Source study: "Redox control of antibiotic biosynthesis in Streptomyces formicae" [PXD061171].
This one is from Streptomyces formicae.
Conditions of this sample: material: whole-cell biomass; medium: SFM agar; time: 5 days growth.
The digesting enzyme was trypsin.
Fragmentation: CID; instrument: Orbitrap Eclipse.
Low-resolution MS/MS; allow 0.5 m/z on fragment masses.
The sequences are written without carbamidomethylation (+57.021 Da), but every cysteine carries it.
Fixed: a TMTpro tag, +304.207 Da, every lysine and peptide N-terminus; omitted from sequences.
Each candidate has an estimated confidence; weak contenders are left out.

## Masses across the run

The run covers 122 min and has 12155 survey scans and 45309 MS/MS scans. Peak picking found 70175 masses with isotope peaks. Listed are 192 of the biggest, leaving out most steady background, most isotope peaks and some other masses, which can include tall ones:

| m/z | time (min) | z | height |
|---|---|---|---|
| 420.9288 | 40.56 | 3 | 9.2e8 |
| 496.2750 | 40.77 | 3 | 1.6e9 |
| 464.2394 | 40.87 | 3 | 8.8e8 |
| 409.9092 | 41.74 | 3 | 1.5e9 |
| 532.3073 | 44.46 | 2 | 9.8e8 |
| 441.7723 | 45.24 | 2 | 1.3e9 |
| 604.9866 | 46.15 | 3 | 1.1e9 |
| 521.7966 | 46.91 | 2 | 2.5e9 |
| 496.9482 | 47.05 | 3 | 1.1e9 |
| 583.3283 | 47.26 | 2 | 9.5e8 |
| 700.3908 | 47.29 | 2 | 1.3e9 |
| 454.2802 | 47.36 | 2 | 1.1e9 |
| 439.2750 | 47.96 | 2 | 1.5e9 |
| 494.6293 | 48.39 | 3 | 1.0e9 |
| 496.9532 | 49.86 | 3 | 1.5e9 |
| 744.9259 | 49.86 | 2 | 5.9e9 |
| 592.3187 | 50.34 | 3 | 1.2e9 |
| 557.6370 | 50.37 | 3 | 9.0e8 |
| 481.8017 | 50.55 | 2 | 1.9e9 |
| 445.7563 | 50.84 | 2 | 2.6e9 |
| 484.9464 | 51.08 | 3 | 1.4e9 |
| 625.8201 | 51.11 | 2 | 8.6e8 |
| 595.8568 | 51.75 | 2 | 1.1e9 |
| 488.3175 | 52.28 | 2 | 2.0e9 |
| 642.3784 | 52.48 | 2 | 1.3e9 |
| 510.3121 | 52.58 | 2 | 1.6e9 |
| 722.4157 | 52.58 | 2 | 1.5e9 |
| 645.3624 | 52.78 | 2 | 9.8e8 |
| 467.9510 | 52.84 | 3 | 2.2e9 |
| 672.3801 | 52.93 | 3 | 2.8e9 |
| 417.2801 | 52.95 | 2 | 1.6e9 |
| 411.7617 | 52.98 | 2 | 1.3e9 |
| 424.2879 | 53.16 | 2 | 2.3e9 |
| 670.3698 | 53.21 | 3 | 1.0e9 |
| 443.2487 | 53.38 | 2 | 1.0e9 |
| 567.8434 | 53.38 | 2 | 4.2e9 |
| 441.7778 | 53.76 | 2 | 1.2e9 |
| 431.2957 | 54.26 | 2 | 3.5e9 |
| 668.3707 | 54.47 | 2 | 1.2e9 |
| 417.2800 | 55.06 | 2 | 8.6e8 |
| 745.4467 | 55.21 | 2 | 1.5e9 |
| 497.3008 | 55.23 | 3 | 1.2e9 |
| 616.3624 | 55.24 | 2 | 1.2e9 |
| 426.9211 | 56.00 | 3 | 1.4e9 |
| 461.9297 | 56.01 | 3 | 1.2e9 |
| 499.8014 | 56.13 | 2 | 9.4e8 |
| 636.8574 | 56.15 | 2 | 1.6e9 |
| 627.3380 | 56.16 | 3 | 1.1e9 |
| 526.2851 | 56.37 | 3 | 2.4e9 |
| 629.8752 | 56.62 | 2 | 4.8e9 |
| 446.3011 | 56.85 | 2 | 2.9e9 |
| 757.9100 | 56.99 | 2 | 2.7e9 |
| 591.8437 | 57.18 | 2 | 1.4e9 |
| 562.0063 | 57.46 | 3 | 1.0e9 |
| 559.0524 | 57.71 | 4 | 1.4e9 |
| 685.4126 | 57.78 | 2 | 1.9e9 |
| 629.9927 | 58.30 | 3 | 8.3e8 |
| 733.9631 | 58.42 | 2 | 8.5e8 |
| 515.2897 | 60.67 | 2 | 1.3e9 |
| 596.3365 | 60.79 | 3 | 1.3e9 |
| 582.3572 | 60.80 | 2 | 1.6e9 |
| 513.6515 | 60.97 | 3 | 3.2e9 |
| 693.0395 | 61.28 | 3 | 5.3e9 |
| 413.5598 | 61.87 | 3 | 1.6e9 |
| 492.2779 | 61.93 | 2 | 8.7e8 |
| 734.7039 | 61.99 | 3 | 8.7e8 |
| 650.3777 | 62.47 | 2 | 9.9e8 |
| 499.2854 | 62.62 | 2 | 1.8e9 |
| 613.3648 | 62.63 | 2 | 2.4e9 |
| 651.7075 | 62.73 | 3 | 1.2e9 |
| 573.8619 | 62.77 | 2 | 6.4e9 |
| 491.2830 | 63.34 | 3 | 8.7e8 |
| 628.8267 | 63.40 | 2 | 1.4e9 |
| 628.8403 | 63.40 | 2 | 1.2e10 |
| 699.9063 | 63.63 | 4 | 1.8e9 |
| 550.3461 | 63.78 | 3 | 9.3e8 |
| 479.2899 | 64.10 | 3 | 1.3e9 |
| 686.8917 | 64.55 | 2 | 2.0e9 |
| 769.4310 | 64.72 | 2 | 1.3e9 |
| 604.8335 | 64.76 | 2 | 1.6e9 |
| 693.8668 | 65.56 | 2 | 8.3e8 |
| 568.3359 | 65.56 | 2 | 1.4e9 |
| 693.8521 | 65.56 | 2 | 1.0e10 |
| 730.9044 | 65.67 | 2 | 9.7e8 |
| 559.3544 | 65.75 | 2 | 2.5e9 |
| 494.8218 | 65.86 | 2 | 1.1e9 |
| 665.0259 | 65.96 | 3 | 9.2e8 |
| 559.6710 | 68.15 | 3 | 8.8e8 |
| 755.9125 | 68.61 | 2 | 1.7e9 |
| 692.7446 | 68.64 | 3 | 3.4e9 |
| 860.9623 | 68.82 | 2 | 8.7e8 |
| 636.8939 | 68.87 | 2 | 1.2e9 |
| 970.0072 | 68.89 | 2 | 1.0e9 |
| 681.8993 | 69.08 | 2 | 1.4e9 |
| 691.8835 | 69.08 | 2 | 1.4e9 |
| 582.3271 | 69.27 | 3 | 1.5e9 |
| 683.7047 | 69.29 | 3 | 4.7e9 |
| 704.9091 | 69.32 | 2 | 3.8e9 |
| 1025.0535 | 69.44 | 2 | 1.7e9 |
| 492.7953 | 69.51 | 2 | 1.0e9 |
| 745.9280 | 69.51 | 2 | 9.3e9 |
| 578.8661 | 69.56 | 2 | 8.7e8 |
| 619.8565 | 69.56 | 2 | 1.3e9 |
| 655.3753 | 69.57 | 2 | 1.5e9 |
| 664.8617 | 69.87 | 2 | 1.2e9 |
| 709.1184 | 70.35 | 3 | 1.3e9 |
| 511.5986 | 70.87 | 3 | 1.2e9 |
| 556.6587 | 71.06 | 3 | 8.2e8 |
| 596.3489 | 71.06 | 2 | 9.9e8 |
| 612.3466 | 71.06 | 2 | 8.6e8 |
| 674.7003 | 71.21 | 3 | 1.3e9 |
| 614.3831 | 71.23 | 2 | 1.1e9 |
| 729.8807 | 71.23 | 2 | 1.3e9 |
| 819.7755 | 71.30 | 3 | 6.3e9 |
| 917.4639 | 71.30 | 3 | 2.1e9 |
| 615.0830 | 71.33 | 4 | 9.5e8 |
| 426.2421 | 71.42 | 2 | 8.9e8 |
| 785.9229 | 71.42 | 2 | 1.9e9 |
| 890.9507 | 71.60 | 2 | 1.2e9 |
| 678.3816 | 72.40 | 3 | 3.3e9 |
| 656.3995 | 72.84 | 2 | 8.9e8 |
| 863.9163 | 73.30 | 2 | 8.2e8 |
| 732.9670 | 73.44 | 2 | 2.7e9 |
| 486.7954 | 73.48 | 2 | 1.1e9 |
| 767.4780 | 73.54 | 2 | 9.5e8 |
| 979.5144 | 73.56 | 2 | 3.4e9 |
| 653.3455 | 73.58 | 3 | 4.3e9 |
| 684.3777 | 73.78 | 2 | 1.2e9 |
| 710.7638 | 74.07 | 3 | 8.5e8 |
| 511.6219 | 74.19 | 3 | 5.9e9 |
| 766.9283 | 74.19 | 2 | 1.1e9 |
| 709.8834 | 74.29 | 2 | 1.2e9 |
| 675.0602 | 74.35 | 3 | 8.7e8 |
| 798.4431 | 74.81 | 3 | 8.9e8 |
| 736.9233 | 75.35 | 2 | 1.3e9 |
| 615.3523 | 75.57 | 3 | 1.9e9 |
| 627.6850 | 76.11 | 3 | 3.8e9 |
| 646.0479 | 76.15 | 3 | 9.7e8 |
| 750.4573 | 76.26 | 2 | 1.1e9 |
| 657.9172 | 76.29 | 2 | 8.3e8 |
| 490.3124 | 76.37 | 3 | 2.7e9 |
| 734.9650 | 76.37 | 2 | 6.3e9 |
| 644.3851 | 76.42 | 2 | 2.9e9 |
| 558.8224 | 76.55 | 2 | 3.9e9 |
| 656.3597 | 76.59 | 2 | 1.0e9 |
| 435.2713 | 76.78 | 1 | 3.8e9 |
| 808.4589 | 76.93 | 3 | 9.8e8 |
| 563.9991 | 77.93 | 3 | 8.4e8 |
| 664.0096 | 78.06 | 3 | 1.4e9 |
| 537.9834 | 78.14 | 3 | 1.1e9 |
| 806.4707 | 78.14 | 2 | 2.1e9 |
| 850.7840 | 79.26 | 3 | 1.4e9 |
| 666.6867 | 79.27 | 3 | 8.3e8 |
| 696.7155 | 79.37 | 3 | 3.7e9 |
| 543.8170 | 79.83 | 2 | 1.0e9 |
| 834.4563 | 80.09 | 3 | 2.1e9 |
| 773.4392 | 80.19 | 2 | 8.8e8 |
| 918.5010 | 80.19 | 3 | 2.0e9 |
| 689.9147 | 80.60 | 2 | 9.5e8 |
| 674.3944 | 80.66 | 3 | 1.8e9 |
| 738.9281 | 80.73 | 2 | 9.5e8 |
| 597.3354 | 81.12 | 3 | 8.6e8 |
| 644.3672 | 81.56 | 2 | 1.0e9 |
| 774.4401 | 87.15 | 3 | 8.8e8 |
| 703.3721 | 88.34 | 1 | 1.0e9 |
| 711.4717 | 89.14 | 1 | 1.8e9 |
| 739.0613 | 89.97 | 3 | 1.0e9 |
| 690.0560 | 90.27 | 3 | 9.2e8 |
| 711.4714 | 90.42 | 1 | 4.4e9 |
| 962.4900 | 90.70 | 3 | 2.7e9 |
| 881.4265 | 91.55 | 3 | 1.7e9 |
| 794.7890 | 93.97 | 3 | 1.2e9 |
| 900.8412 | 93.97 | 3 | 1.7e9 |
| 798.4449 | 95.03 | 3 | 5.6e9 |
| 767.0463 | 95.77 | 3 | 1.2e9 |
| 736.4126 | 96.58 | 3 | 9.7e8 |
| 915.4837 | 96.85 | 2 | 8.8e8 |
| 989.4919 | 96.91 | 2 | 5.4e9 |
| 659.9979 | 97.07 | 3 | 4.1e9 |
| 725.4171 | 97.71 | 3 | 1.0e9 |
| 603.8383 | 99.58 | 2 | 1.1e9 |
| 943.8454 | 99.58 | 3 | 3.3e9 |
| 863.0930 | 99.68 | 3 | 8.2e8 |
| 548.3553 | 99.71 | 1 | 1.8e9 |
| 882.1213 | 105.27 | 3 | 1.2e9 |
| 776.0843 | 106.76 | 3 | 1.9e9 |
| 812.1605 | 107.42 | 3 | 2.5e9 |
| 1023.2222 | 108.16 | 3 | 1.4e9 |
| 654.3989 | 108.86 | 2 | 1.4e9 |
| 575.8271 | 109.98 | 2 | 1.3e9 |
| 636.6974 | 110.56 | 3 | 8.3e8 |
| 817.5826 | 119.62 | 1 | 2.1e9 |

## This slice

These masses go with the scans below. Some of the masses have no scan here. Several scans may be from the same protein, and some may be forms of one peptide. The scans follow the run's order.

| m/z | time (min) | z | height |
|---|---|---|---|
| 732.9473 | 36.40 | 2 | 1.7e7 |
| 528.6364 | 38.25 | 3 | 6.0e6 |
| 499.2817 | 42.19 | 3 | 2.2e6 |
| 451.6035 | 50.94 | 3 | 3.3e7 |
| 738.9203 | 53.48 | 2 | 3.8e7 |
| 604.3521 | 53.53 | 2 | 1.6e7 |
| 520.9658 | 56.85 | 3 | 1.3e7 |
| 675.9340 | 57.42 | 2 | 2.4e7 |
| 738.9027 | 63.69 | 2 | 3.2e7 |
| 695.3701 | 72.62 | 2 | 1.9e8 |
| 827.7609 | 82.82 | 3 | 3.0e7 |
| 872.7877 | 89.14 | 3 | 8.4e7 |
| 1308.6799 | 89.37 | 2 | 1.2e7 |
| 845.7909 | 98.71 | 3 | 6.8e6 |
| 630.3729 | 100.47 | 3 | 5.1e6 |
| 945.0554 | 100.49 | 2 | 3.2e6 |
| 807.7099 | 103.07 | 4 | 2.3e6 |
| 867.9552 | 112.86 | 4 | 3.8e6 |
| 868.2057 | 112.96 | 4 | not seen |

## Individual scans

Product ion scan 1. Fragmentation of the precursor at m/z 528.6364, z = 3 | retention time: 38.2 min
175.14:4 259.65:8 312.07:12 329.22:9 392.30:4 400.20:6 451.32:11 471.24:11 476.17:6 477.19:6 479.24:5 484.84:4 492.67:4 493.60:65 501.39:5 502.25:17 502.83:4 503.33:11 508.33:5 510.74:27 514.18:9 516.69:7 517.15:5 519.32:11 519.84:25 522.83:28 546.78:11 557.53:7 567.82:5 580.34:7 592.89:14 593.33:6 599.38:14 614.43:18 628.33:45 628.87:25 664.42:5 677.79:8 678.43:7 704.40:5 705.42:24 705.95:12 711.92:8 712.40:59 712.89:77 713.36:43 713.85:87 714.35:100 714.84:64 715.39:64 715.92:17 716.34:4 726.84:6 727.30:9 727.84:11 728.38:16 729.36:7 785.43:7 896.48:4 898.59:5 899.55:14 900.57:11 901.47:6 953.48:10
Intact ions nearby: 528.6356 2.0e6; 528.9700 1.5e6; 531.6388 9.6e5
Likeliest peptide: GRIPAGEQAAPGR, probability 99%
Explained peaks:
175.14 4 y1
259.65 8 b2++
312.07 12 y3-NH3
329.22 9 y3
392.30 4 ?
400.20 6 y4
451.32 11 ?
471.24 11 y5
476.17 6 ?
477.19 6 ?
479.24 5 ?
484.84 4 ?
492.67 4 ?
493.60 65 b7++
501.39 5 b2-NH3
502.25 17 ?
502.83 4 ?
503.33 11 ?
508.33 5 ?
510.74 27 ?
514.18 9 ?
516.69 7 ?
517.15 5 ?
519.32 11 ?
519.84 25 ?
522.83 28 precursor-H2O+++
546.78 11 ?
557.53 7 b8++
567.82 5 ?
580.34 7 ?
592.89 14 b9++
593.33 6 ?
599.38 14 y6
614.43 18 b3-NH3
628.33 45 b10++
628.87 25 ?
664.42 5 ?
677.79 8 ?
678.43 7 ?
704.40 5 ?
705.42 24 b12++
705.95 12 ?
711.92 8 ?
712.40 59 ?
712.89 77 ?
713.36 43 ?
713.85 87 ?
714.35 100 ?
714.84 64 ?
715.39 64 ?
715.92 17 ?
716.34 4 ?
726.84 6 ?
727.30 9 ?
727.84 11 ?
728.38 16 y7 or b4
729.36 7 ?
785.43 7 y8
896.48 4 ?
898.59 5 ?
899.55 14 ?
900.57 11 ?
901.47 6 ?
953.48 10 y10

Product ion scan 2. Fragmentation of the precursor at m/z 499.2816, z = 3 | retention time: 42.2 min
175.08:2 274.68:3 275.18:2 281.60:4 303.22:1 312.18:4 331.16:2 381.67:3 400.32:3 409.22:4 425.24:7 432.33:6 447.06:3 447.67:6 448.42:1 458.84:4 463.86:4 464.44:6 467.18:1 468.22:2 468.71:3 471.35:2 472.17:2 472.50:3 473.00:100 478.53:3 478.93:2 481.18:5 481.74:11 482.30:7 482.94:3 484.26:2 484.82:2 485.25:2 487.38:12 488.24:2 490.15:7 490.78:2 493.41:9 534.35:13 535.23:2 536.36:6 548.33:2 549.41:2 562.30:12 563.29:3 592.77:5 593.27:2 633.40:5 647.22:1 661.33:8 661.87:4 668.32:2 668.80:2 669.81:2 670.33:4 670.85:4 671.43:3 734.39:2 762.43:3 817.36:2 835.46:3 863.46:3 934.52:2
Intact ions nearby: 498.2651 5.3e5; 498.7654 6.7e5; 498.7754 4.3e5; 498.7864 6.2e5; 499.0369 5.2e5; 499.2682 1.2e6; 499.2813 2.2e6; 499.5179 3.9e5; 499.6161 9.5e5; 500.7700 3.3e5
Likeliest peptide: NDVTTVHLHR, probability 99%
Explained peaks:
175.08 2 y1
274.68 3 ?
275.18 2 ?
281.60 4 ?
303.22 1 ?
312.18 4 y2
331.16 2 y5++
381.67 3 y6++
400.32 3 ?
409.22 4 b5-H2O++
425.24 7 y3
432.33 6 y7++
447.06 3 ?
447.67 6 ?
448.42 1 ?
458.84 4 ?
463.86 4 ?
464.44 6 ?
467.18 1 ?
468.22 2 ?
468.71 3 ?
471.35 2 ?
472.17 2 ?
472.50 3 ?
473.00 100 y8-H2O++
478.53 3 ?
478.93 2 ?
481.18 5 ?
481.74 11 y8++
482.30 7 ?
482.94 3 ?
484.26 2 ?
484.82 2 ?
485.25 2 ?
487.38 12 ?
488.24 2 ?
490.15 7 ?
490.78 2 ?
493.41 9 precursor-H2O+++
534.35 13 b2
535.23 2 b2 isotope
536.36 6 b7++
548.33 2 ?
549.41 2 ?
562.30 12 y4
563.29 3 y4 isotope
592.77 5 ?
593.27 2 ?
633.40 5 b3
647.22 1 ?
661.33 8 y5 or b9++
661.87 4 ?
668.32 2 ?
668.80 2 ?
669.81 2 ?
670.33 4 ?
670.85 4 ?
671.43 3 ?
734.39 2 ?
762.43 3 y6
817.36 2 ?
835.46 3 b5
863.46 3 y7
934.52 2 b6

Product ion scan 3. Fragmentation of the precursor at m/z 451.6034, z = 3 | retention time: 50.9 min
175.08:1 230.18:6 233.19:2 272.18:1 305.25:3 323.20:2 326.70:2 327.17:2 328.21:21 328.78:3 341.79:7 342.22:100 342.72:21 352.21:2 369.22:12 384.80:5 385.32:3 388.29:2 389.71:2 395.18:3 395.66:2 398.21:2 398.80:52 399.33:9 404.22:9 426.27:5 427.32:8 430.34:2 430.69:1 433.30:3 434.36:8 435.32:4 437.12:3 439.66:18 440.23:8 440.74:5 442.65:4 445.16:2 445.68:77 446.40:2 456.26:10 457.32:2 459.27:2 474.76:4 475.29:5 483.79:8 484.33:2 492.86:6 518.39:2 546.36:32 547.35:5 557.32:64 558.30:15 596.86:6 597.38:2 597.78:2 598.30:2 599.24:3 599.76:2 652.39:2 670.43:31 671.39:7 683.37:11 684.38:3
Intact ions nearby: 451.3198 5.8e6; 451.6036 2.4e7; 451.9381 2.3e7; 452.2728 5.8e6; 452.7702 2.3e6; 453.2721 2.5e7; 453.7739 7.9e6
Likeliest peptide: IGAHLTSPPR, probability 99%
Explained peaks:
175.08 1 ?
230.18 6 ?
233.19 2 ?
272.18 1 ?
305.25 3 ?
323.20 2 ?
326.70 2 ?
327.17 2 ?
328.21 21 ?
328.78 3 ?
341.79 7 ?
342.22 100 b4++
342.72 21 ?
352.21 2 ?
369.22 12 y3
384.80 5 ?
385.32 3 ?
388.29 2 ?
389.71 2 ?
395.18 3 ?
395.66 2 ?
398.21 2 ?
398.80 52 b5++
399.33 9 ?
404.22 9 y7++
426.27 5 ?
427.32 8 ?
430.34 2 ?
430.69 1 ?
433.30 3 ?
434.36 8 ?
435.32 4 ?
437.12 3 ?
439.66 18 y8++
440.23 8 ?
440.74 5 ?
442.65 4 ?
445.16 2 ?
445.68 77 precursor-H2O+++
446.40 2 ?
456.26 10 y4
457.32 2 ?
459.27 2 ?
474.76 4 ?
475.29 5 b2
483.79 8 ?
484.33 2 ?
492.86 6 b7++
518.39 2 ?
546.36 32 b3
547.35 5 b3 isotope
557.32 64 y5
558.30 15 y5 isotope
596.86 6 ?
597.38 2 ?
597.78 2 ?
598.30 2 ?
599.24 3 ?
599.76 2 ?
652.39 2 y6-H2O
670.43 31 y6
671.39 7 y6 isotope
683.37 11 b4
684.38 3 b4 isotope

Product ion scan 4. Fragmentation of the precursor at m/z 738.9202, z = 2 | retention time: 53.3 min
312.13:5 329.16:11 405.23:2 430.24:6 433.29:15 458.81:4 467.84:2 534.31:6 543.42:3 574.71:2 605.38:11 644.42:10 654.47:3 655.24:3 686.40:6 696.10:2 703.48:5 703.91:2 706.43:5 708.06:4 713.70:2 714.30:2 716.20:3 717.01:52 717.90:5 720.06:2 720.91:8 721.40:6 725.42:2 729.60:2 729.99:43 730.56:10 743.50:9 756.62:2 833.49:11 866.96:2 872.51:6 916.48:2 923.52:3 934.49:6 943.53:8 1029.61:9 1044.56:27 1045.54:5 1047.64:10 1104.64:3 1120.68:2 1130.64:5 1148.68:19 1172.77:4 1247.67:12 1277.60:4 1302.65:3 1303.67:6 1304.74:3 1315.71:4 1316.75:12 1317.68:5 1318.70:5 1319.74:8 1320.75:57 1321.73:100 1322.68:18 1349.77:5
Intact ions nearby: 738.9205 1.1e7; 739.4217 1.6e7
Likeliest peptide: QTAEVTLTPGR, probability 99%
Explained peaks:
312.13 5 y3-NH3
329.16 11 y3
405.23 2 a1
430.24 6 y4
433.29 15 b1
458.81 4 ?
467.84 2 ?
534.31 6 b2
543.42 3 y5
574.71 2 ?
605.38 11 b3
644.42 10 y6
654.47 3 ?
655.24 3 ?
686.40 6 ?
696.10 2 ?
703.48 5 ?
703.91 2 ?
706.43 5 a4
708.06 4 ?
713.70 2 ?
714.30 2 ?
716.20 3 ?
717.01 52 ?
717.90 5 ?
720.06 2 ?
720.91 8 ?
721.40 6 ?
725.42 2 y7-H2O
729.60 2 ?
729.99 43 precursor-H2O++
730.56 10 ?
743.50 9 y7
756.62 2 ?
833.49 11 b5
866.96 2 ?
872.51 6 y8
916.48 2 b6-H2O
923.52 3 ?
934.49 6 b6
943.53 8 y9
1029.61 9 b7-H2O
1044.56 27 y10
1045.54 5 y10 isotope
1047.64 10 b7
1104.64 3 ?
1120.68 2 a8
1130.64 5 b8-H2O
1148.68 19 b8
1172.77 4 ?
1247.67 12 ?
1277.60 4 ?
1302.65 3 b10
1303.67 6 ?
1304.74 3 ?
1315.71 4 ?
1316.75 12 ?
1317.68 5 ?
1318.70 5 ?
1319.74 8 ?
1320.75 57 ?
1321.73 100 ?
1322.68 18 ?
1349.77 5 ?

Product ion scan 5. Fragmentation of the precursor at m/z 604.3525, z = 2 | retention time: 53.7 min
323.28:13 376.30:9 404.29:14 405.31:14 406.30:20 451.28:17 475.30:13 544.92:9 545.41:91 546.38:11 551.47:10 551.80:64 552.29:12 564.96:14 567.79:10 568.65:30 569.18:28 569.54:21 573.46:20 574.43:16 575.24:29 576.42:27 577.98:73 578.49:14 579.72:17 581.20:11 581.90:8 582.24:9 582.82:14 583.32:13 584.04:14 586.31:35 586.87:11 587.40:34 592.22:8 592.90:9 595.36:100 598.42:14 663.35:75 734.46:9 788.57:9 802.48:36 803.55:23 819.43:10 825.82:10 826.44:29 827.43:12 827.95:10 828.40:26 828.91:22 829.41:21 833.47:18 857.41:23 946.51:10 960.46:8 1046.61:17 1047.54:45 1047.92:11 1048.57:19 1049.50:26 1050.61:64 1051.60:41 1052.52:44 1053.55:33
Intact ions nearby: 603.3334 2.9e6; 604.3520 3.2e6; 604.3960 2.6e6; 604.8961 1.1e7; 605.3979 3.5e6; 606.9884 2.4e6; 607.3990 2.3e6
Likeliest peptide: TAADAVLSR, probability 95%
Explained peaks:
323.28 13 ?
376.30 9 ?
404.29 14 ?
405.31 14 ?
406.30 20 b1
451.28 17 ?
475.30 13 ?
544.92 9 ?
545.41 91 y5
546.38 11 y5 isotope
551.47 10 ?
551.80 64 ?
552.29 12 ?
564.96 14 ?
567.79 10 ?
568.65 30 ?
569.18 28 ?
569.54 21 ?
573.46 20 ?
574.43 16 ?
575.24 29 ?
576.42 27 ?
577.98 73 ?
578.49 14 ?
579.72 17 ?
581.20 11 ?
581.90 8 ?
582.24 9 ?
582.82 14 ?
583.32 13 ?
584.04 14 ?
586.31 35 ?
586.87 11 ?
587.40 34 ?
592.22 8 ?
592.90 9 ?
595.36 100 precursor-H2O++
598.42 14 ?
663.35 75 b4
734.46 9 b5
788.57 9 ?
802.48 36 y8
803.55 23 y8 isotope
819.43 10 ?
825.82 10 ?
826.44 29 ?
827.43 12 ?
827.95 10 ?
828.40 26 ?
828.91 22 ?
829.41 21 ?
833.47 18 b6
857.41 23 ?
946.51 10 b7
960.46 8 ?
1046.61 17 ?
1047.54 45 ?
1047.92 11 ?
1048.57 19 ?
1049.50 26 ?
1050.61 64 ?
1051.60 41 ?
1052.52 44 ?
1053.55 33 ?

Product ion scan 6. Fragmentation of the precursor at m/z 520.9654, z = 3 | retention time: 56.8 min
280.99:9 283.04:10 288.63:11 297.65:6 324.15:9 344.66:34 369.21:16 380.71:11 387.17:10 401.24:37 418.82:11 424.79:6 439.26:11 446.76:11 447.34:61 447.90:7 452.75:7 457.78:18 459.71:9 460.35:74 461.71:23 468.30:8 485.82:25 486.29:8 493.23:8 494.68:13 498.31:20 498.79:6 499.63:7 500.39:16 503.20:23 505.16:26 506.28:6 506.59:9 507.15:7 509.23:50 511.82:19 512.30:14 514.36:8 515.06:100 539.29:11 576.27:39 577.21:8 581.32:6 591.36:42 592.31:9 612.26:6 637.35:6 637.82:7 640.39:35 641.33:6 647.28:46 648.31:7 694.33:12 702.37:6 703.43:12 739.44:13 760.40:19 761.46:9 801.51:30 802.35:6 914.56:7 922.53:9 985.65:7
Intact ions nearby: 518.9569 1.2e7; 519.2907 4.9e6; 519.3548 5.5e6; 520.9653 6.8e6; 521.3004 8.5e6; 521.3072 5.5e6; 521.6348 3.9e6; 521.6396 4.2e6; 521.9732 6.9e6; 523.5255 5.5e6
Likeliest peptide: TGAGPLLAHTYR, probability 99%
Explained peaks:
280.99 9 ?
283.04 10 ?
288.63 11 y4++
297.65 6 ?
324.15 9 y5++ or y8+++
344.66 34 b5++
369.21 16 ?
380.71 11 y6++
387.17 10 ?
401.24 37 b6++
418.82 11 ?
424.79 6 ?
439.26 11 y3
446.76 11 ?
447.34 61 ?
447.90 7 ?
452.75 7 ?
457.78 18 b7++
459.71 9 ?
460.35 74 ?
461.71 23 ?
468.30 8 ?
485.82 25 y8++
486.29 8 ?
493.23 8 b8++
494.68 13 ?
498.31 20 ?
498.79 6 ?
499.63 7 ?
500.39 16 ?
503.20 23 ?
505.16 26 ?
506.28 6 ?
506.59 9 ?
507.15 7 ?
509.23 50 ?
511.82 19 ?
512.30 14 ?
514.36 8 y9++
515.06 100 precursor-H2O+++
539.29 11 ?
576.27 39 y4
577.21 8 y4 isotope
581.32 6 ?
591.36 42 b4
592.31 9 b4 isotope
612.26 6 b10++
637.35 6 ?
637.82 7 ?
640.39 35 ?
641.33 6 ?
647.28 46 y5
648.31 7 y5 isotope
694.33 12 b11++
702.37 6 ?
703.43 12 ?
739.44 13 ?
760.40 19 y6
761.46 9 y6 isotope
801.51 30 b6
802.35 6 b6 isotope
914.56 7 b7
922.53 9 ?
985.65 7 b8

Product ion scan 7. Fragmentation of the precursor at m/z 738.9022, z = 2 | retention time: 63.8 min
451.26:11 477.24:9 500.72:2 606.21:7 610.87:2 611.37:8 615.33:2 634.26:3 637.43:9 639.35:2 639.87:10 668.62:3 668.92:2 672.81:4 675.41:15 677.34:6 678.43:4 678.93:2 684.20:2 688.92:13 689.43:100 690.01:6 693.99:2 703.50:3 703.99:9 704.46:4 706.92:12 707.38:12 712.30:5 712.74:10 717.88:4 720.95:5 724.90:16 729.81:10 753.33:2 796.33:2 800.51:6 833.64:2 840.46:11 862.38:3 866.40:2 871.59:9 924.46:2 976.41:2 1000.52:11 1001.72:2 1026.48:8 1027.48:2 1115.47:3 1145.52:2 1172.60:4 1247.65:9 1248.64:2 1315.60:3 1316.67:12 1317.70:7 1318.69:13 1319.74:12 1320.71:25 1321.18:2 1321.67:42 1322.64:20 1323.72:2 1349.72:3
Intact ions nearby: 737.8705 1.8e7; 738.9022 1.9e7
Likeliest peptide: GDEAYWK, probability 90%
Explained peaks:
451.26 11 y1
477.24 9 b2
500.72 2 ?
606.21 7 b3
610.87 2 ?
611.37 8 ?
615.33 2 ?
634.26 3 ?
637.43 9 y2
639.35 2 ?
639.87 10 ?
668.62 3 ?
668.92 2 ?
672.81 4 ?
675.41 15 ?
677.34 6 b4
678.43 4 ?
678.93 2 ?
684.20 2 ?
688.92 13 ?
689.43 100 ?
690.01 6 ?
693.99 2 ?
703.50 3 ?
703.99 9 ?
704.46 4 ?
706.92 12 ?
707.38 12 ?
712.30 5 ?
712.74 10 ?
717.88 4 ?
720.95 5 ?
724.90 16 ?
729.81 10 precursor-H2O++
753.33 2 ?
796.33 2 ?
800.51 6 y3
833.64 2 ?
840.46 11 b5
862.38 3 ?
866.40 2 ?
871.59 9 y4
924.46 2 ?
976.41 2 ?
1000.52 11 y5
1001.72 2 ?
1026.48 8 b6
1027.48 2 b6 isotope
1115.47 3 y6
1145.52 2 ?
1172.60 4 ?
1247.65 9 ?
1248.64 2 ?
1315.60 3 ?
1316.67 12 ?
1317.70 7 ?
1318.69 13 ?
1319.74 12 ?
1320.71 25 ?
1321.18 2 ?
1321.67 42 ?
1322.64 20 ?
1323.72 2 ?
1349.72 3 ?

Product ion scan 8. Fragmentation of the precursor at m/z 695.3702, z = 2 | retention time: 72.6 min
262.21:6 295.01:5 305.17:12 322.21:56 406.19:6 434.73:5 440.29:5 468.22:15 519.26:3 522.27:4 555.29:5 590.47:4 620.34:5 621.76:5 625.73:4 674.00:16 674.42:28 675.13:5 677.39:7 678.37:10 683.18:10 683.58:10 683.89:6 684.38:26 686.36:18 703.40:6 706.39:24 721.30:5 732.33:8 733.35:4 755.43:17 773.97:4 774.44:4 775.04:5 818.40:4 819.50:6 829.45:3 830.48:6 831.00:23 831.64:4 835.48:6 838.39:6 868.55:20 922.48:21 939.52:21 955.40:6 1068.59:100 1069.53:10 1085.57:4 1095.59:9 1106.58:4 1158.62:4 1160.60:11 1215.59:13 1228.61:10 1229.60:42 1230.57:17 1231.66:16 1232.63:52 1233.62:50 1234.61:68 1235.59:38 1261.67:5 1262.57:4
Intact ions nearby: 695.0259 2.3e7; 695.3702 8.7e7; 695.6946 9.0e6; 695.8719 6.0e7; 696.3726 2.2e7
Likeliest peptide: YSEALAEFR, probability 99%
Explained peaks:
262.21 6 ?
295.01 5 ?
305.17 12 y2-NH3
322.21 56 y2
406.19 6 ?
434.73 5 ?
440.29 5 a1
468.22 15 b1
519.26 3 ?
522.27 4 y4
555.29 5 b2
590.47 4 ?
620.34 5 ?
621.76 5 ?
625.73 4 ?
674.00 16 ?
674.42 28 ?
675.13 5 ?
677.39 7 ?
678.37 10 ?
683.18 10 ?
683.58 10 ?
683.89 6 ?
684.38 26 b3
686.36 18 precursor-H2O++
703.40 6 ?
706.39 24 y6
721.30 5 ?
732.33 8 ?
733.35 4 ?
755.43 17 b4
773.97 4 ?
774.44 4 ?
775.04 5 ?
818.40 4 y7-NH3
819.50 6 ?
829.45 3 ?
830.48 6 ?
831.00 23 ?
831.64 4 ?
835.48 6 y7
838.39 6 ?
868.55 20 b5
922.48 21 y8
939.52 21 b6
955.40 6 ?
1068.59 100 b7
1069.53 10 b7 isotope
1085.57 4 ?
1095.59 9 ?
1106.58 4 ?
1158.62 4 ?
1160.60 11 ?
1215.59 13 b8
1228.61 10 ?
1229.60 42 ?
1230.57 17 ?
1231.66 16 ?
1232.63 52 ?
1233.62 50 ?
1234.61 68 ?
1235.59 38 ?
1261.67 5 ?
1262.57 4 ?

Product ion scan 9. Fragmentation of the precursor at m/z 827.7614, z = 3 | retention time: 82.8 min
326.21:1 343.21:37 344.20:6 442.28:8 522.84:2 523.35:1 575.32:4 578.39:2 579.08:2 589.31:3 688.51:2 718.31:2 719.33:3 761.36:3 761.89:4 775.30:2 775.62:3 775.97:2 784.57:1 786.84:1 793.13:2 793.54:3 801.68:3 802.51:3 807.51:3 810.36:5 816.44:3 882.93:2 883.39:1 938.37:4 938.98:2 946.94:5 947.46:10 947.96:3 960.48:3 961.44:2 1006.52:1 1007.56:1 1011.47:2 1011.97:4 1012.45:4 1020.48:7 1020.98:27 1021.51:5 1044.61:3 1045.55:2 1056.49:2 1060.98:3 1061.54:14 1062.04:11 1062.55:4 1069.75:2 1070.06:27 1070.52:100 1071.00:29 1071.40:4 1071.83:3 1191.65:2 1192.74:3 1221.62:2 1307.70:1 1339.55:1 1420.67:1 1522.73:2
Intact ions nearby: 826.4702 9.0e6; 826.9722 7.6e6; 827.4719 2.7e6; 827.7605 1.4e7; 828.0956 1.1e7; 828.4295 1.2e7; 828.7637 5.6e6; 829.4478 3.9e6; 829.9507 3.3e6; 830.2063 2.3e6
Likeliest peptide: NGVLLNEFDNTGGQEFVPAR, probability 99%
Explained peaks:
326.21 1 ?
343.21 37 y3
344.20 6 ?
442.28 8 y4
522.84 2 ?
523.35 1 ?
575.32 4 b3
578.39 2 ?
579.08 2 ?
589.31 3 y5
688.51 2 b4
718.31 2 ?
719.33 3 y13++
761.36 3 b11++
761.89 4 ?
775.30 2 ?
775.62 3 ?
775.97 2 ?
784.57 1 ?
786.84 1 ?
793.13 2 ?
793.54 3 ?
801.68 3 ?
802.51 3 ?
807.51 3 ?
810.36 5 ?
816.44 3 ?
882.93 2 ?
883.39 1 ?
938.37 4 ?
938.98 2 ?
946.94 5 ?
947.46 10 b15++
947.96 3 ?
960.48 3 y9
961.44 2 y9 isotope
1006.52 1 ?
1007.56 1 ?
1011.47 2 ?
1011.97 4 ?
1012.45 4 ?
1020.48 7 ?
1020.98 27 b16++
1021.51 5 ?
1044.61 3 b7
1045.55 2 b7 isotope
1056.49 2 ?
1060.98 3 ?
1061.54 14 y10
1062.04 11 ?
1062.55 4 ?
1069.75 2 ?
1070.06 27 ?
1070.52 100 b17++
1071.00 29 ?
1071.40 4 ?
1071.83 3 ?
1191.65 2 b8
1192.74 3 ?
1221.62 2 ?
1307.70 1 ?
1339.55 1 ?
1420.67 1 ?
1522.73 2 ?

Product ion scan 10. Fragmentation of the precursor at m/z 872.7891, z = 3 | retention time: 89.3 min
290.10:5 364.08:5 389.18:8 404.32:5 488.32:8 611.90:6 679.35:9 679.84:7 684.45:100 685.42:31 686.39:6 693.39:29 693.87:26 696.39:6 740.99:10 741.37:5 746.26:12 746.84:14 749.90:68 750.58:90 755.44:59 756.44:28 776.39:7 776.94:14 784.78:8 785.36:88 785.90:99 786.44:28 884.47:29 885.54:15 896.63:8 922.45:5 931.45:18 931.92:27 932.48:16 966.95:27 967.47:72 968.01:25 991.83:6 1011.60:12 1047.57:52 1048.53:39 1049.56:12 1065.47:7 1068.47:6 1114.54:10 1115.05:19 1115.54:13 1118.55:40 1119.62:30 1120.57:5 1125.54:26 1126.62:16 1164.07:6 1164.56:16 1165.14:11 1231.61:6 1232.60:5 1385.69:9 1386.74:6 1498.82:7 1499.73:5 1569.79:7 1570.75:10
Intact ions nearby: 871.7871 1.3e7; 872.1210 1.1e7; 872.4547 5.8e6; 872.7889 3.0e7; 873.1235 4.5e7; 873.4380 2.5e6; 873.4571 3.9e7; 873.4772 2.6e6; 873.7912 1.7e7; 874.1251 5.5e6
Likeliest peptide: VEYSLDGGPYLAYEAPVVVDR, probability 99%
Explained peaks:
290.10 5 y2
364.08 5 ?
389.18 8 y3
404.32 5 b1
488.32 8 y4
611.90 6 b9++
679.35 9 b3-NH3
679.84 7 ?
684.45 100 y6
685.42 31 y6 isotope
686.39 6 ?
693.39 29 b10++
693.87 26 ?
696.39 6 b3
740.99 10 b11-H2O++
741.37 5 ?
746.26 12 ?
746.84 14 y13++
749.90 68 b11++
750.58 90 ?
755.44 59 y7
756.44 28 y7 isotope
776.39 7 b12-H2O++
776.94 14 ?
784.78 8 ?
785.36 88 ?
785.90 99 b12++
786.44 28 ?
884.47 29 y8
885.54 15 y8 isotope
896.63 8 b5
922.45 5 b14-H2O++
931.45 18 ?
931.92 27 b14++
932.48 16 ?
966.95 27 ?
967.47 72 b15++
968.01 25 ?
991.83 6 ?
1011.60 12 b6
1047.57 52 y9
1048.53 39 y9 isotope
1049.56 12 ?
1065.47 7 ?
1068.47 6 b7
1114.54 10 ?
1115.05 19 b18++
1115.54 13 ?
1118.55 40 y10
1119.62 30 y10 isotope
1120.57 5 ?
1125.54 26 b8
1126.62 16 b8 isotope
1164.07 6 ?
1164.56 16 b19++
1165.14 11 ?
1231.61 6 y11
1232.60 5 y11 isotope
1385.69 9 b10
1386.74 6 b10 isotope
1498.82 7 b11
1499.73 5 b11 isotope
1569.79 7 b12
1570.75 10 ?

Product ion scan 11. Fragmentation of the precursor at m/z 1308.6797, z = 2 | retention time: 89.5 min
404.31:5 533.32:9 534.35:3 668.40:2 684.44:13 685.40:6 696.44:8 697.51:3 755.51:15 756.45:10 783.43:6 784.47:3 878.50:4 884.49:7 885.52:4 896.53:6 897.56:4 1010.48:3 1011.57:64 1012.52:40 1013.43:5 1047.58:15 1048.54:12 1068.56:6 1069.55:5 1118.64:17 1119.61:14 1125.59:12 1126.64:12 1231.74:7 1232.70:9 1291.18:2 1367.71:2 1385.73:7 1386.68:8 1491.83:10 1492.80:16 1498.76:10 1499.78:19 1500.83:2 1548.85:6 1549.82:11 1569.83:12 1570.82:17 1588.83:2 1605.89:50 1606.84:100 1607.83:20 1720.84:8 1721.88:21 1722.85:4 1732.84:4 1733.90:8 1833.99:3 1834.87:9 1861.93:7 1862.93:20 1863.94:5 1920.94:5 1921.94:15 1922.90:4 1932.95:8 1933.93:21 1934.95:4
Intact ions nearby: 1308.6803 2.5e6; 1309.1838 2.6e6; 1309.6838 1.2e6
Same neutral mass as scan 10, in a different charge state and at about the same time. The peaks in common include scan 10's b11, b12, y6, y7, y8, y9, y10 and y11.
Likeliest peptide: VEYSLDGGPYLAYEAPVVVDR, probability 99%
Explained peaks:
404.31 5 b1
533.32 9 b2
534.35 3 b2 isotope
668.40 2 a3
684.44 13 y6
685.40 6 y6 isotope
696.44 8 b3
697.51 3 b3 isotope
755.51 15 y7
756.45 10 ?
783.43 6 b4
784.47 3 b4 isotope
878.50 4 b5-H2O
884.49 7 y8
885.52 4 y8 isotope
896.53 6 b5
897.56 4 b5 isotope
1010.48 3 ?
1011.57 64 b6
1012.52 40 b6 isotope
1013.43 5 ?
1047.58 15 y9
1048.54 12 y9 isotope
1068.56 6 b7
1069.55 5 b7 isotope
1118.64 17 y10
1119.61 14 y10 isotope
1125.59 12 b8
1126.64 12 ?
1231.74 7 y11
1232.70 9 ?
1291.18 2 ?
1367.71 2 b10-H2O
1385.73 7 b10
1386.68 8 ?
1491.83 10 y13
1492.80 16 ?
1498.76 10 b11
1499.78 19 ?
1500.83 2 ?
1548.85 6 y14
1549.82 11 ?
1569.83 12 b12
1570.82 17 ?
1588.83 2 y15-NH3
1605.89 50 y15
1606.84 100 ?
1607.83 20 ?
1720.84 8 y16
1721.88 21 ?
1722.85 4 ?
1732.84 4 b13
1733.90 8 ?
1833.99 3 ?
1834.87 9 ?
1861.93 7 b14
1862.93 20 ?
1863.94 5 ?
1920.94 5 y18
1921.94 15 ?
1922.90 4 ?
1932.95 8 b15
1933.93 21 ?
1934.95 4 ?

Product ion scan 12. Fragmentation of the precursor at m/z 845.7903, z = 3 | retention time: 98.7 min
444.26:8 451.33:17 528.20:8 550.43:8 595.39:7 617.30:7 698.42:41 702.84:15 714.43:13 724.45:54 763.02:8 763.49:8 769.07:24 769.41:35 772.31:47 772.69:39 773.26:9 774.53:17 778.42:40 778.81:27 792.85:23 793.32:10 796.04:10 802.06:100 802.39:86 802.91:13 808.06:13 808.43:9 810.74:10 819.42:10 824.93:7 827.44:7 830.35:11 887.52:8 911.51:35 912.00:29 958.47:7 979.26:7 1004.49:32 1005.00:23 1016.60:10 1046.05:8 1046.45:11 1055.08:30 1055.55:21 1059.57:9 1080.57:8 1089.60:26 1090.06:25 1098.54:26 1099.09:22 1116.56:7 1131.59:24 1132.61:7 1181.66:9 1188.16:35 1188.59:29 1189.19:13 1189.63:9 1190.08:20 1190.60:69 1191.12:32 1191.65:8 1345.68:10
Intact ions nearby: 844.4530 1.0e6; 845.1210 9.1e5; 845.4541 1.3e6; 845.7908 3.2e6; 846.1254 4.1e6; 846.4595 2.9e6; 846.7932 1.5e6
Likeliest peptide: INELIEDEKEWTSHAL, probability 99%
Explained peaks:
444.26 8 b5++
451.33 17 ?
528.20 8 y5
550.43 8 y11+++
595.39 7 ?
617.30 7 ?
698.42 41 ?
702.84 15 y9++
714.43 13 y6
724.45 54 ?
763.02 8 ?
763.49 8 ?
769.07 24 ?
769.41 35 ?
772.31 47 ?
772.69 39 ?
773.26 9 ?
774.53 17 b4
778.42 40 b14+++
778.81 27 ?
792.85 23 ?
793.32 10 ?
796.04 10 ?
802.06 100 b15+++
802.39 86 ?
802.91 13 ?
808.06 13 ?
808.43 9 ?
810.74 10 ?
819.42 10 ?
824.93 7 y11++
827.44 7 ?
830.35 11 ?
887.52 8 b5
911.51 35 b10++
912.00 29 ?
958.47 7 ?
979.26 7 ?
1004.49 32 b11++
1005.00 23 ?
1016.60 10 b6
1046.05 8 b12-H2O++
1046.45 11 ?
1055.08 30 b12++
1055.55 21 ?
1059.57 9 y15++
1080.57 8 ?
1089.60 26 b13-H2O++
1090.06 25 ?
1098.54 26 b13++
1099.09 22 ?
1116.56 7 ?
1131.59 24 b7
1132.61 7 b7 isotope
1181.66 9 ?
1188.16 35 ?
1188.59 29 ?
1189.19 13 ?
1189.63 9 ?
1190.08 20 ?
1190.60 69 ?
1191.12 32 ?
1191.65 8 ?
1345.68 10 ?

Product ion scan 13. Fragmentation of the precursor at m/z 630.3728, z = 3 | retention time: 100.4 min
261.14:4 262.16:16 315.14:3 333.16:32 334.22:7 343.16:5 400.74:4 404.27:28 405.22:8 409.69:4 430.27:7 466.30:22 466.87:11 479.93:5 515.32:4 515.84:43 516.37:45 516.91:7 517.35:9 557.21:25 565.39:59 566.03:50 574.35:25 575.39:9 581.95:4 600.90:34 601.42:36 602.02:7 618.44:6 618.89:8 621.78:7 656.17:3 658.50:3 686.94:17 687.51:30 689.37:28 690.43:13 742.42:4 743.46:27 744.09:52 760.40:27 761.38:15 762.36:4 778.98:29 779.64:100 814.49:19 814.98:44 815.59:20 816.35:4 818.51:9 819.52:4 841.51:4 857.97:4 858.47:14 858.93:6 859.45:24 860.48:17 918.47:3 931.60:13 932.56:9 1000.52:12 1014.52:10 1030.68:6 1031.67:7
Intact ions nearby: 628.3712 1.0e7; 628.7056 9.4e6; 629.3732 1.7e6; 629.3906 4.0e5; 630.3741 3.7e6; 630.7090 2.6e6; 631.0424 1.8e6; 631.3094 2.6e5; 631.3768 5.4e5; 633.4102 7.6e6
Likeliest peptide: LLETGLVVADGLAASR, probability 99%
Explained peaks:
261.14 4 ?
262.16 16 y2
315.14 3 y3-H2O
333.16 32 y3
334.22 7 ?
343.16 5 ?
400.74 4 ?
404.27 28 y4
405.22 8 y4 isotope
409.69 4 ?
430.27 7 y9++
466.30 22 b6++
466.87 11 ?
479.93 5 y10++
515.32 4 ?
515.84 43 b7++
516.37 45 ?
516.91 7 ?
517.35 9 y5
557.21 25 ?
565.39 59 ?
566.03 50 ?
574.35 25 y6
575.39 9 y6 isotope
581.95 4 ?
600.90 34 b9++
601.42 36 ?
602.02 7 ?
618.44 6 ?
618.89 8 ?
621.78 7 ?
656.17 3 ?
658.50 3 b10++
686.94 17 b11++
687.51 30 ?
689.37 28 y7
690.43 13 y7 isotope
742.42 4 y8-H2O
743.46 27 b12++ or b4-H2O
744.09 52 ?
760.40 27 y8
761.38 15 ?
762.36 4 ?
778.98 29 b13++
779.64 100 ?
814.49 19 ?
814.98 44 b14++
815.59 20 ?
816.35 4 ?
818.51 9 b5
819.52 4 b5 isotope
841.51 4 y9-H2O
857.97 4 ?
858.47 14 b15++
858.93 6 ?
859.45 24 y9
860.48 17 y9 isotope
918.47 3 ?
931.60 13 b6
932.56 9 b6 isotope
1000.52 12 ?
1014.52 10 ?
1030.68 6 b7
1031.67 7 ?

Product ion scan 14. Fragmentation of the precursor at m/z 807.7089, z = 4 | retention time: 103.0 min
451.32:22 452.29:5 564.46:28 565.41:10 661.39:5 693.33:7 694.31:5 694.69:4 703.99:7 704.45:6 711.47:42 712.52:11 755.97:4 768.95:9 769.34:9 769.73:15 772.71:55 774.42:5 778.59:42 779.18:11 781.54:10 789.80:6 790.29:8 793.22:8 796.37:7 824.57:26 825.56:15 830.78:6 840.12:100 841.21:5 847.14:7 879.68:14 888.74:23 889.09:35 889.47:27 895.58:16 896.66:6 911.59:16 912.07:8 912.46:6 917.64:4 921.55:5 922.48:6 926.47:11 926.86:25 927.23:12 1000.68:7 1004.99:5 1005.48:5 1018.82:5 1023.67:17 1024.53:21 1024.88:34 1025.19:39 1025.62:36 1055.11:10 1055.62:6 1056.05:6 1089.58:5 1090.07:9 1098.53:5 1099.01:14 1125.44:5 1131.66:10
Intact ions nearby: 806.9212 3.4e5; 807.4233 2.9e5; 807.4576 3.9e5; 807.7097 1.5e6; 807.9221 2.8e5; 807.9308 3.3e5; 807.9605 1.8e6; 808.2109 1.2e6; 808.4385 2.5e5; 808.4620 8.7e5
Relative to scan 12, this peptide measures about 692.46 Da heavier. The peaks in common include scan 12's b4, b7, b10++, b12++, b13++ and b14+++.
Likeliest peptide: INELIEDEKEWTSHALFLK, probability 99%
Explained peaks:
451.32 22 y1
452.29 5 y1 isotope
564.46 28 y2
565.41 10 y2 isotope
661.39 5 b3
693.33 7 ?
694.31 5 ?
694.69 4 ?
703.99 7 y9++
704.45 6 ?
711.47 42 y3
712.52 11 y3 isotope
755.97 4 ?
768.95 9 ?
769.34 9 ?
769.73 15 ?
772.71 55 ?
774.42 5 b4
778.59 42 b14+++
779.18 11 ?
781.54 10 ?
789.80 6 ?
790.29 8 ?
793.22 8 ?
796.37 7 ?
824.57 26 y4
825.56 15 y4 isotope
830.78 6 ?
840.12 100 b16+++
841.21 5 ?
847.14 7 b9++
879.68 14 ?
888.74 23 ?
889.09 35 b17+++
889.47 27 ?
895.58 16 y5
896.66 6 y5 isotope
911.59 16 b10++
912.07 8 ?
912.46 6 ?
917.64 4 ?
921.55 5 ?
922.48 6 ?
926.47 11 ?
926.86 25 ?
927.23 12 ?
1000.68 7 ?
1004.99 5 ?
1005.48 5 ?
1018.82 5 ?
1023.67 17 ?
1024.53 21 ?
1024.88 34 ?
1025.19 39 ?
1025.62 36 ?
1055.11 10 b12++
1055.62 6 ?
1056.05 6 ?
1089.58 5 ?
1090.07 9 b13-NH3++ or b13-H2O++
1098.53 5 ?
1099.01 14 b13++
1125.44 5 ?
1131.66 10 b7

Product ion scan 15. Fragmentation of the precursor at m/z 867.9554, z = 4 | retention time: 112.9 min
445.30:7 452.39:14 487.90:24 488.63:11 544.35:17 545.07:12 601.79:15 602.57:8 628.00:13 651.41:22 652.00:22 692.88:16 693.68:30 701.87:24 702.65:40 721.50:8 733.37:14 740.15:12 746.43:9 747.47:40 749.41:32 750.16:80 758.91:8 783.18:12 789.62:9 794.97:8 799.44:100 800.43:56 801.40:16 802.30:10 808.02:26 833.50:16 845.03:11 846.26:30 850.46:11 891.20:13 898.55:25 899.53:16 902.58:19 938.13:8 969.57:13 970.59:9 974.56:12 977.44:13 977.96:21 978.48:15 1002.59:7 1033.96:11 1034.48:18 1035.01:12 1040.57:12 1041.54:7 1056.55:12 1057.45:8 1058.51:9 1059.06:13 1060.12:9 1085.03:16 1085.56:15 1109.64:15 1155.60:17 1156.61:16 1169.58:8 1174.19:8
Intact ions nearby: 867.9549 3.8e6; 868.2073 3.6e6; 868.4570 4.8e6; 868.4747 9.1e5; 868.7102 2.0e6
Likeliest peptide: LDEALGALDVTLDDADLAAIEAAVPADAAAGAR, probability 90%
Explained peaks:
445.30 7 y5
452.39 14 ?
487.90 24 ?
488.63 11 ?
544.35 17 ?
545.07 12 ?
601.79 15 ?
602.57 8 ?
628.00 13 ?
651.41 22 ?
652.00 22 ?
692.88 16 ?
693.68 30 ?
701.87 24 ?
702.65 40 y8
721.50 8 ?
733.37 14 b4
740.15 12 ?
746.43 9 ?
747.47 40 ?
749.41 32 ?
750.16 80 ?
758.91 8 ?
783.18 12 ?
789.62 9 ?
794.97 8 ?
799.44 100 y9
800.43 56 y9 isotope
801.40 16 ?
802.30 10 ?
808.02 26 ?
833.50 16 ?
845.03 11 ?
846.26 30 ?
850.46 11 ?
891.20 13 ?
898.55 25 y10
899.53 16 y10 isotope
902.58 19 ?
938.13 8 ?
969.57 13 y11
970.59 9 y11 isotope
974.56 12 b7
977.44 13 y21++
977.96 21 ?
978.48 15 ?
1002.59 7 ?
1033.96 11 y22++
1034.48 18 ?
1035.01 12 ?
1040.57 12 y12
1041.54 7 y12 isotope
1056.55 12 ?
1057.45 8 ?
1058.51 9 b18++
1059.06 13 ?
1060.12 9 ?
1085.03 16 ?
1085.56 15 ?
1109.64 15 ?
1155.60 17 ?
1156.61 16 ?
1169.58 8 y13
1174.19 8 ?

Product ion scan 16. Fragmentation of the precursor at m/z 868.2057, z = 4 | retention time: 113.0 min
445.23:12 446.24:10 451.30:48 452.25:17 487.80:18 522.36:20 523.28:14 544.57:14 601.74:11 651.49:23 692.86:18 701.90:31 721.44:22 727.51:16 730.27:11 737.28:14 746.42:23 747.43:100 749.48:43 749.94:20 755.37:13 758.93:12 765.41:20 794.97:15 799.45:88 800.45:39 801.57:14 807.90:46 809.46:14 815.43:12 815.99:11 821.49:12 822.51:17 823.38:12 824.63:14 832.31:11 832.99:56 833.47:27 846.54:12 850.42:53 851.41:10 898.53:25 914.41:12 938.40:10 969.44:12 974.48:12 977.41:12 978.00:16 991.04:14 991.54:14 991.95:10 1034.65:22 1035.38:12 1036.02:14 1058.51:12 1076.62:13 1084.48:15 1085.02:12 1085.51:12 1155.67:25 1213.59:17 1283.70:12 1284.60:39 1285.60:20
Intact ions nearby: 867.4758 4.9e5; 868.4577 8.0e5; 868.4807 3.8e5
Likeliest peptide: LDEALGALDVTLDDADLAAIEAAVPADAAAGAR picked at isotope +1, probability 90%
Explained peaks:
445.23 12 y5
446.24 10 ?
451.30 48 ?
452.25 17 ?
487.80 18 ?
522.36 20 ?
523.28 14 ?
544.57 14 ?
601.74 11 ?
651.49 23 ?
692.86 18 ?
701.90 31 ?
721.44 22 ?
727.51 16 ?
730.27 11 ?
737.28 14 ?
746.42 23 ?
747.43 100 ?
749.48 43 ?
749.94 20 ?
755.37 13 ?
758.93 12 ?
765.41 20 ?
794.97 15 ?
799.45 88 y9
800.45 39 y9 isotope
801.57 14 ?
807.90 46 ?
809.46 14 ?
815.43 12 ?
815.99 11 ?
821.49 12 ?
822.51 17 ?
823.38 12 ?
824.63 14 ?
832.31 11 ?
832.99 56 ?
833.47 27 ?
846.54 12 b5
850.42 53 ?
851.41 10 ?
898.53 25 y10
914.41 12 ?
938.40 10 ?
969.44 12 y11
974.48 12 b7
977.41 12 y21++
978.00 16 ?
991.04 14 ?
991.54 14 ?
991.95 10 ?
1034.65 22 ?
1035.38 12 ?
1036.02 14 ?
1058.51 12 b18++
1076.62 13 ?
1084.48 15 y23++
1085.02 12 ?
1085.51 12 ?
1155.67 25 ?
1213.59 17 ?
1283.70 12 y27++ or b10-H2O
1284.60 39 ?
1285.60 20 ?

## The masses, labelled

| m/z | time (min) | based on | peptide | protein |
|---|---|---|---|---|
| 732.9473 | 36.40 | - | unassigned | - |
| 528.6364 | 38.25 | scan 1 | GRIPAGEQAAPGR | DNA 3'-5' helicase (A0A291QHP7) |
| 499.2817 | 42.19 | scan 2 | NDVTTVHLHR | ATP-grasp domain-containing protein (A0A291QDP5) |
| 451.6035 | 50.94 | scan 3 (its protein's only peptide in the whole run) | IGAHLTSPPR | Multi-component regulatory system-10, containing roadblock/LC7 domain (A0A291Q4M1) (rests on one peptide) |
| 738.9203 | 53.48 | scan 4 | QTAEVTLTPGR | Glycosyl hydrolase (A0A291QJS6) |
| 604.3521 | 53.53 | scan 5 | TAADAVLSR | DNA 3'-5' helicase (A0A291QHP7) |
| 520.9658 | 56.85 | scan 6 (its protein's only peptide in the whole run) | TGAGPLLAHTYR | L-asparaginase (A0A291Q6P3) (rests on one peptide) |
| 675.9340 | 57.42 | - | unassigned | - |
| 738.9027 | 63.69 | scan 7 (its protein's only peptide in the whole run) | GDEAYWK | Lipoprotein (A0A291QI75) (rests on one peptide) |
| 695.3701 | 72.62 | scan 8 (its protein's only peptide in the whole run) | YSEALAEFR | Tetratricopeptide repeat protein (A0ABY3WVN4) (rests on one peptide) |
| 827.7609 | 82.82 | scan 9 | NGVLLNEFDNTGGQEFVPAR | Glycosyl hydrolase (A0A291QJS6) |
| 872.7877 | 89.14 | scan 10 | VEYSLDGGPYLAYEAPVVVDR | Glycosyl hydrolase (A0A291QJS6) |
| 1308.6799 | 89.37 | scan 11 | VEYSLDGGPYLAYEAPVVVDR | Glycosyl hydrolase (A0A291QJS6) |
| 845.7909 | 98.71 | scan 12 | INELIEDEKEWTSHAL | Glycosyl hydrolase (A0A291QJS6) |
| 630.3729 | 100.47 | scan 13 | LLETGLVVADGLAASR | Mlc, transcriptional repressor of MalT (The transcriptional activator of maltose regulon) and manXYZ operon (A0A291QKF6) |
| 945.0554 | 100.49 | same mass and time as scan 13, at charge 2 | LLETGLVVADGLAASR | Mlc, transcriptional repressor of MalT (The transcriptional activator of maltose regulon) and manXYZ operon (A0A291QKF6) |
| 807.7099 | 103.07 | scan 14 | INELIEDEKEWTSHALFLK | Glycosyl hydrolase (A0A291QJS6) |
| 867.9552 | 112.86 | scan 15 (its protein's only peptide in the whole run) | LDEALGALDVTLDDADLAAIEAAVPADAAAGAR | Aldo-keto reductase (A0A291Q7E4) (rests on one peptide) |
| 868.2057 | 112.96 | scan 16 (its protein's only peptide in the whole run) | LDEALGALDVTLDDADLAAIEAAVPADAAAGAR picked at isotope +1 | Aldo-keto reductase (A0A291Q7E4) (rests on one peptide) |

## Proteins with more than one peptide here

- Scans 1 and 5: 2 peptides of DNA 3'-5' helicase (KY5_5947c, A0A291QHP7). These scans cover residues 8-16 and 542-554 of its 729 residues.
- Scans 4, 9, 10, 11, 12 and 14: 5 peptides of Glycosyl hydrolase (KY5_7052c, A0A291QJS6). These scans cover residues 119-129, 384-404, 471-489 and 681-700 of its 737 residues.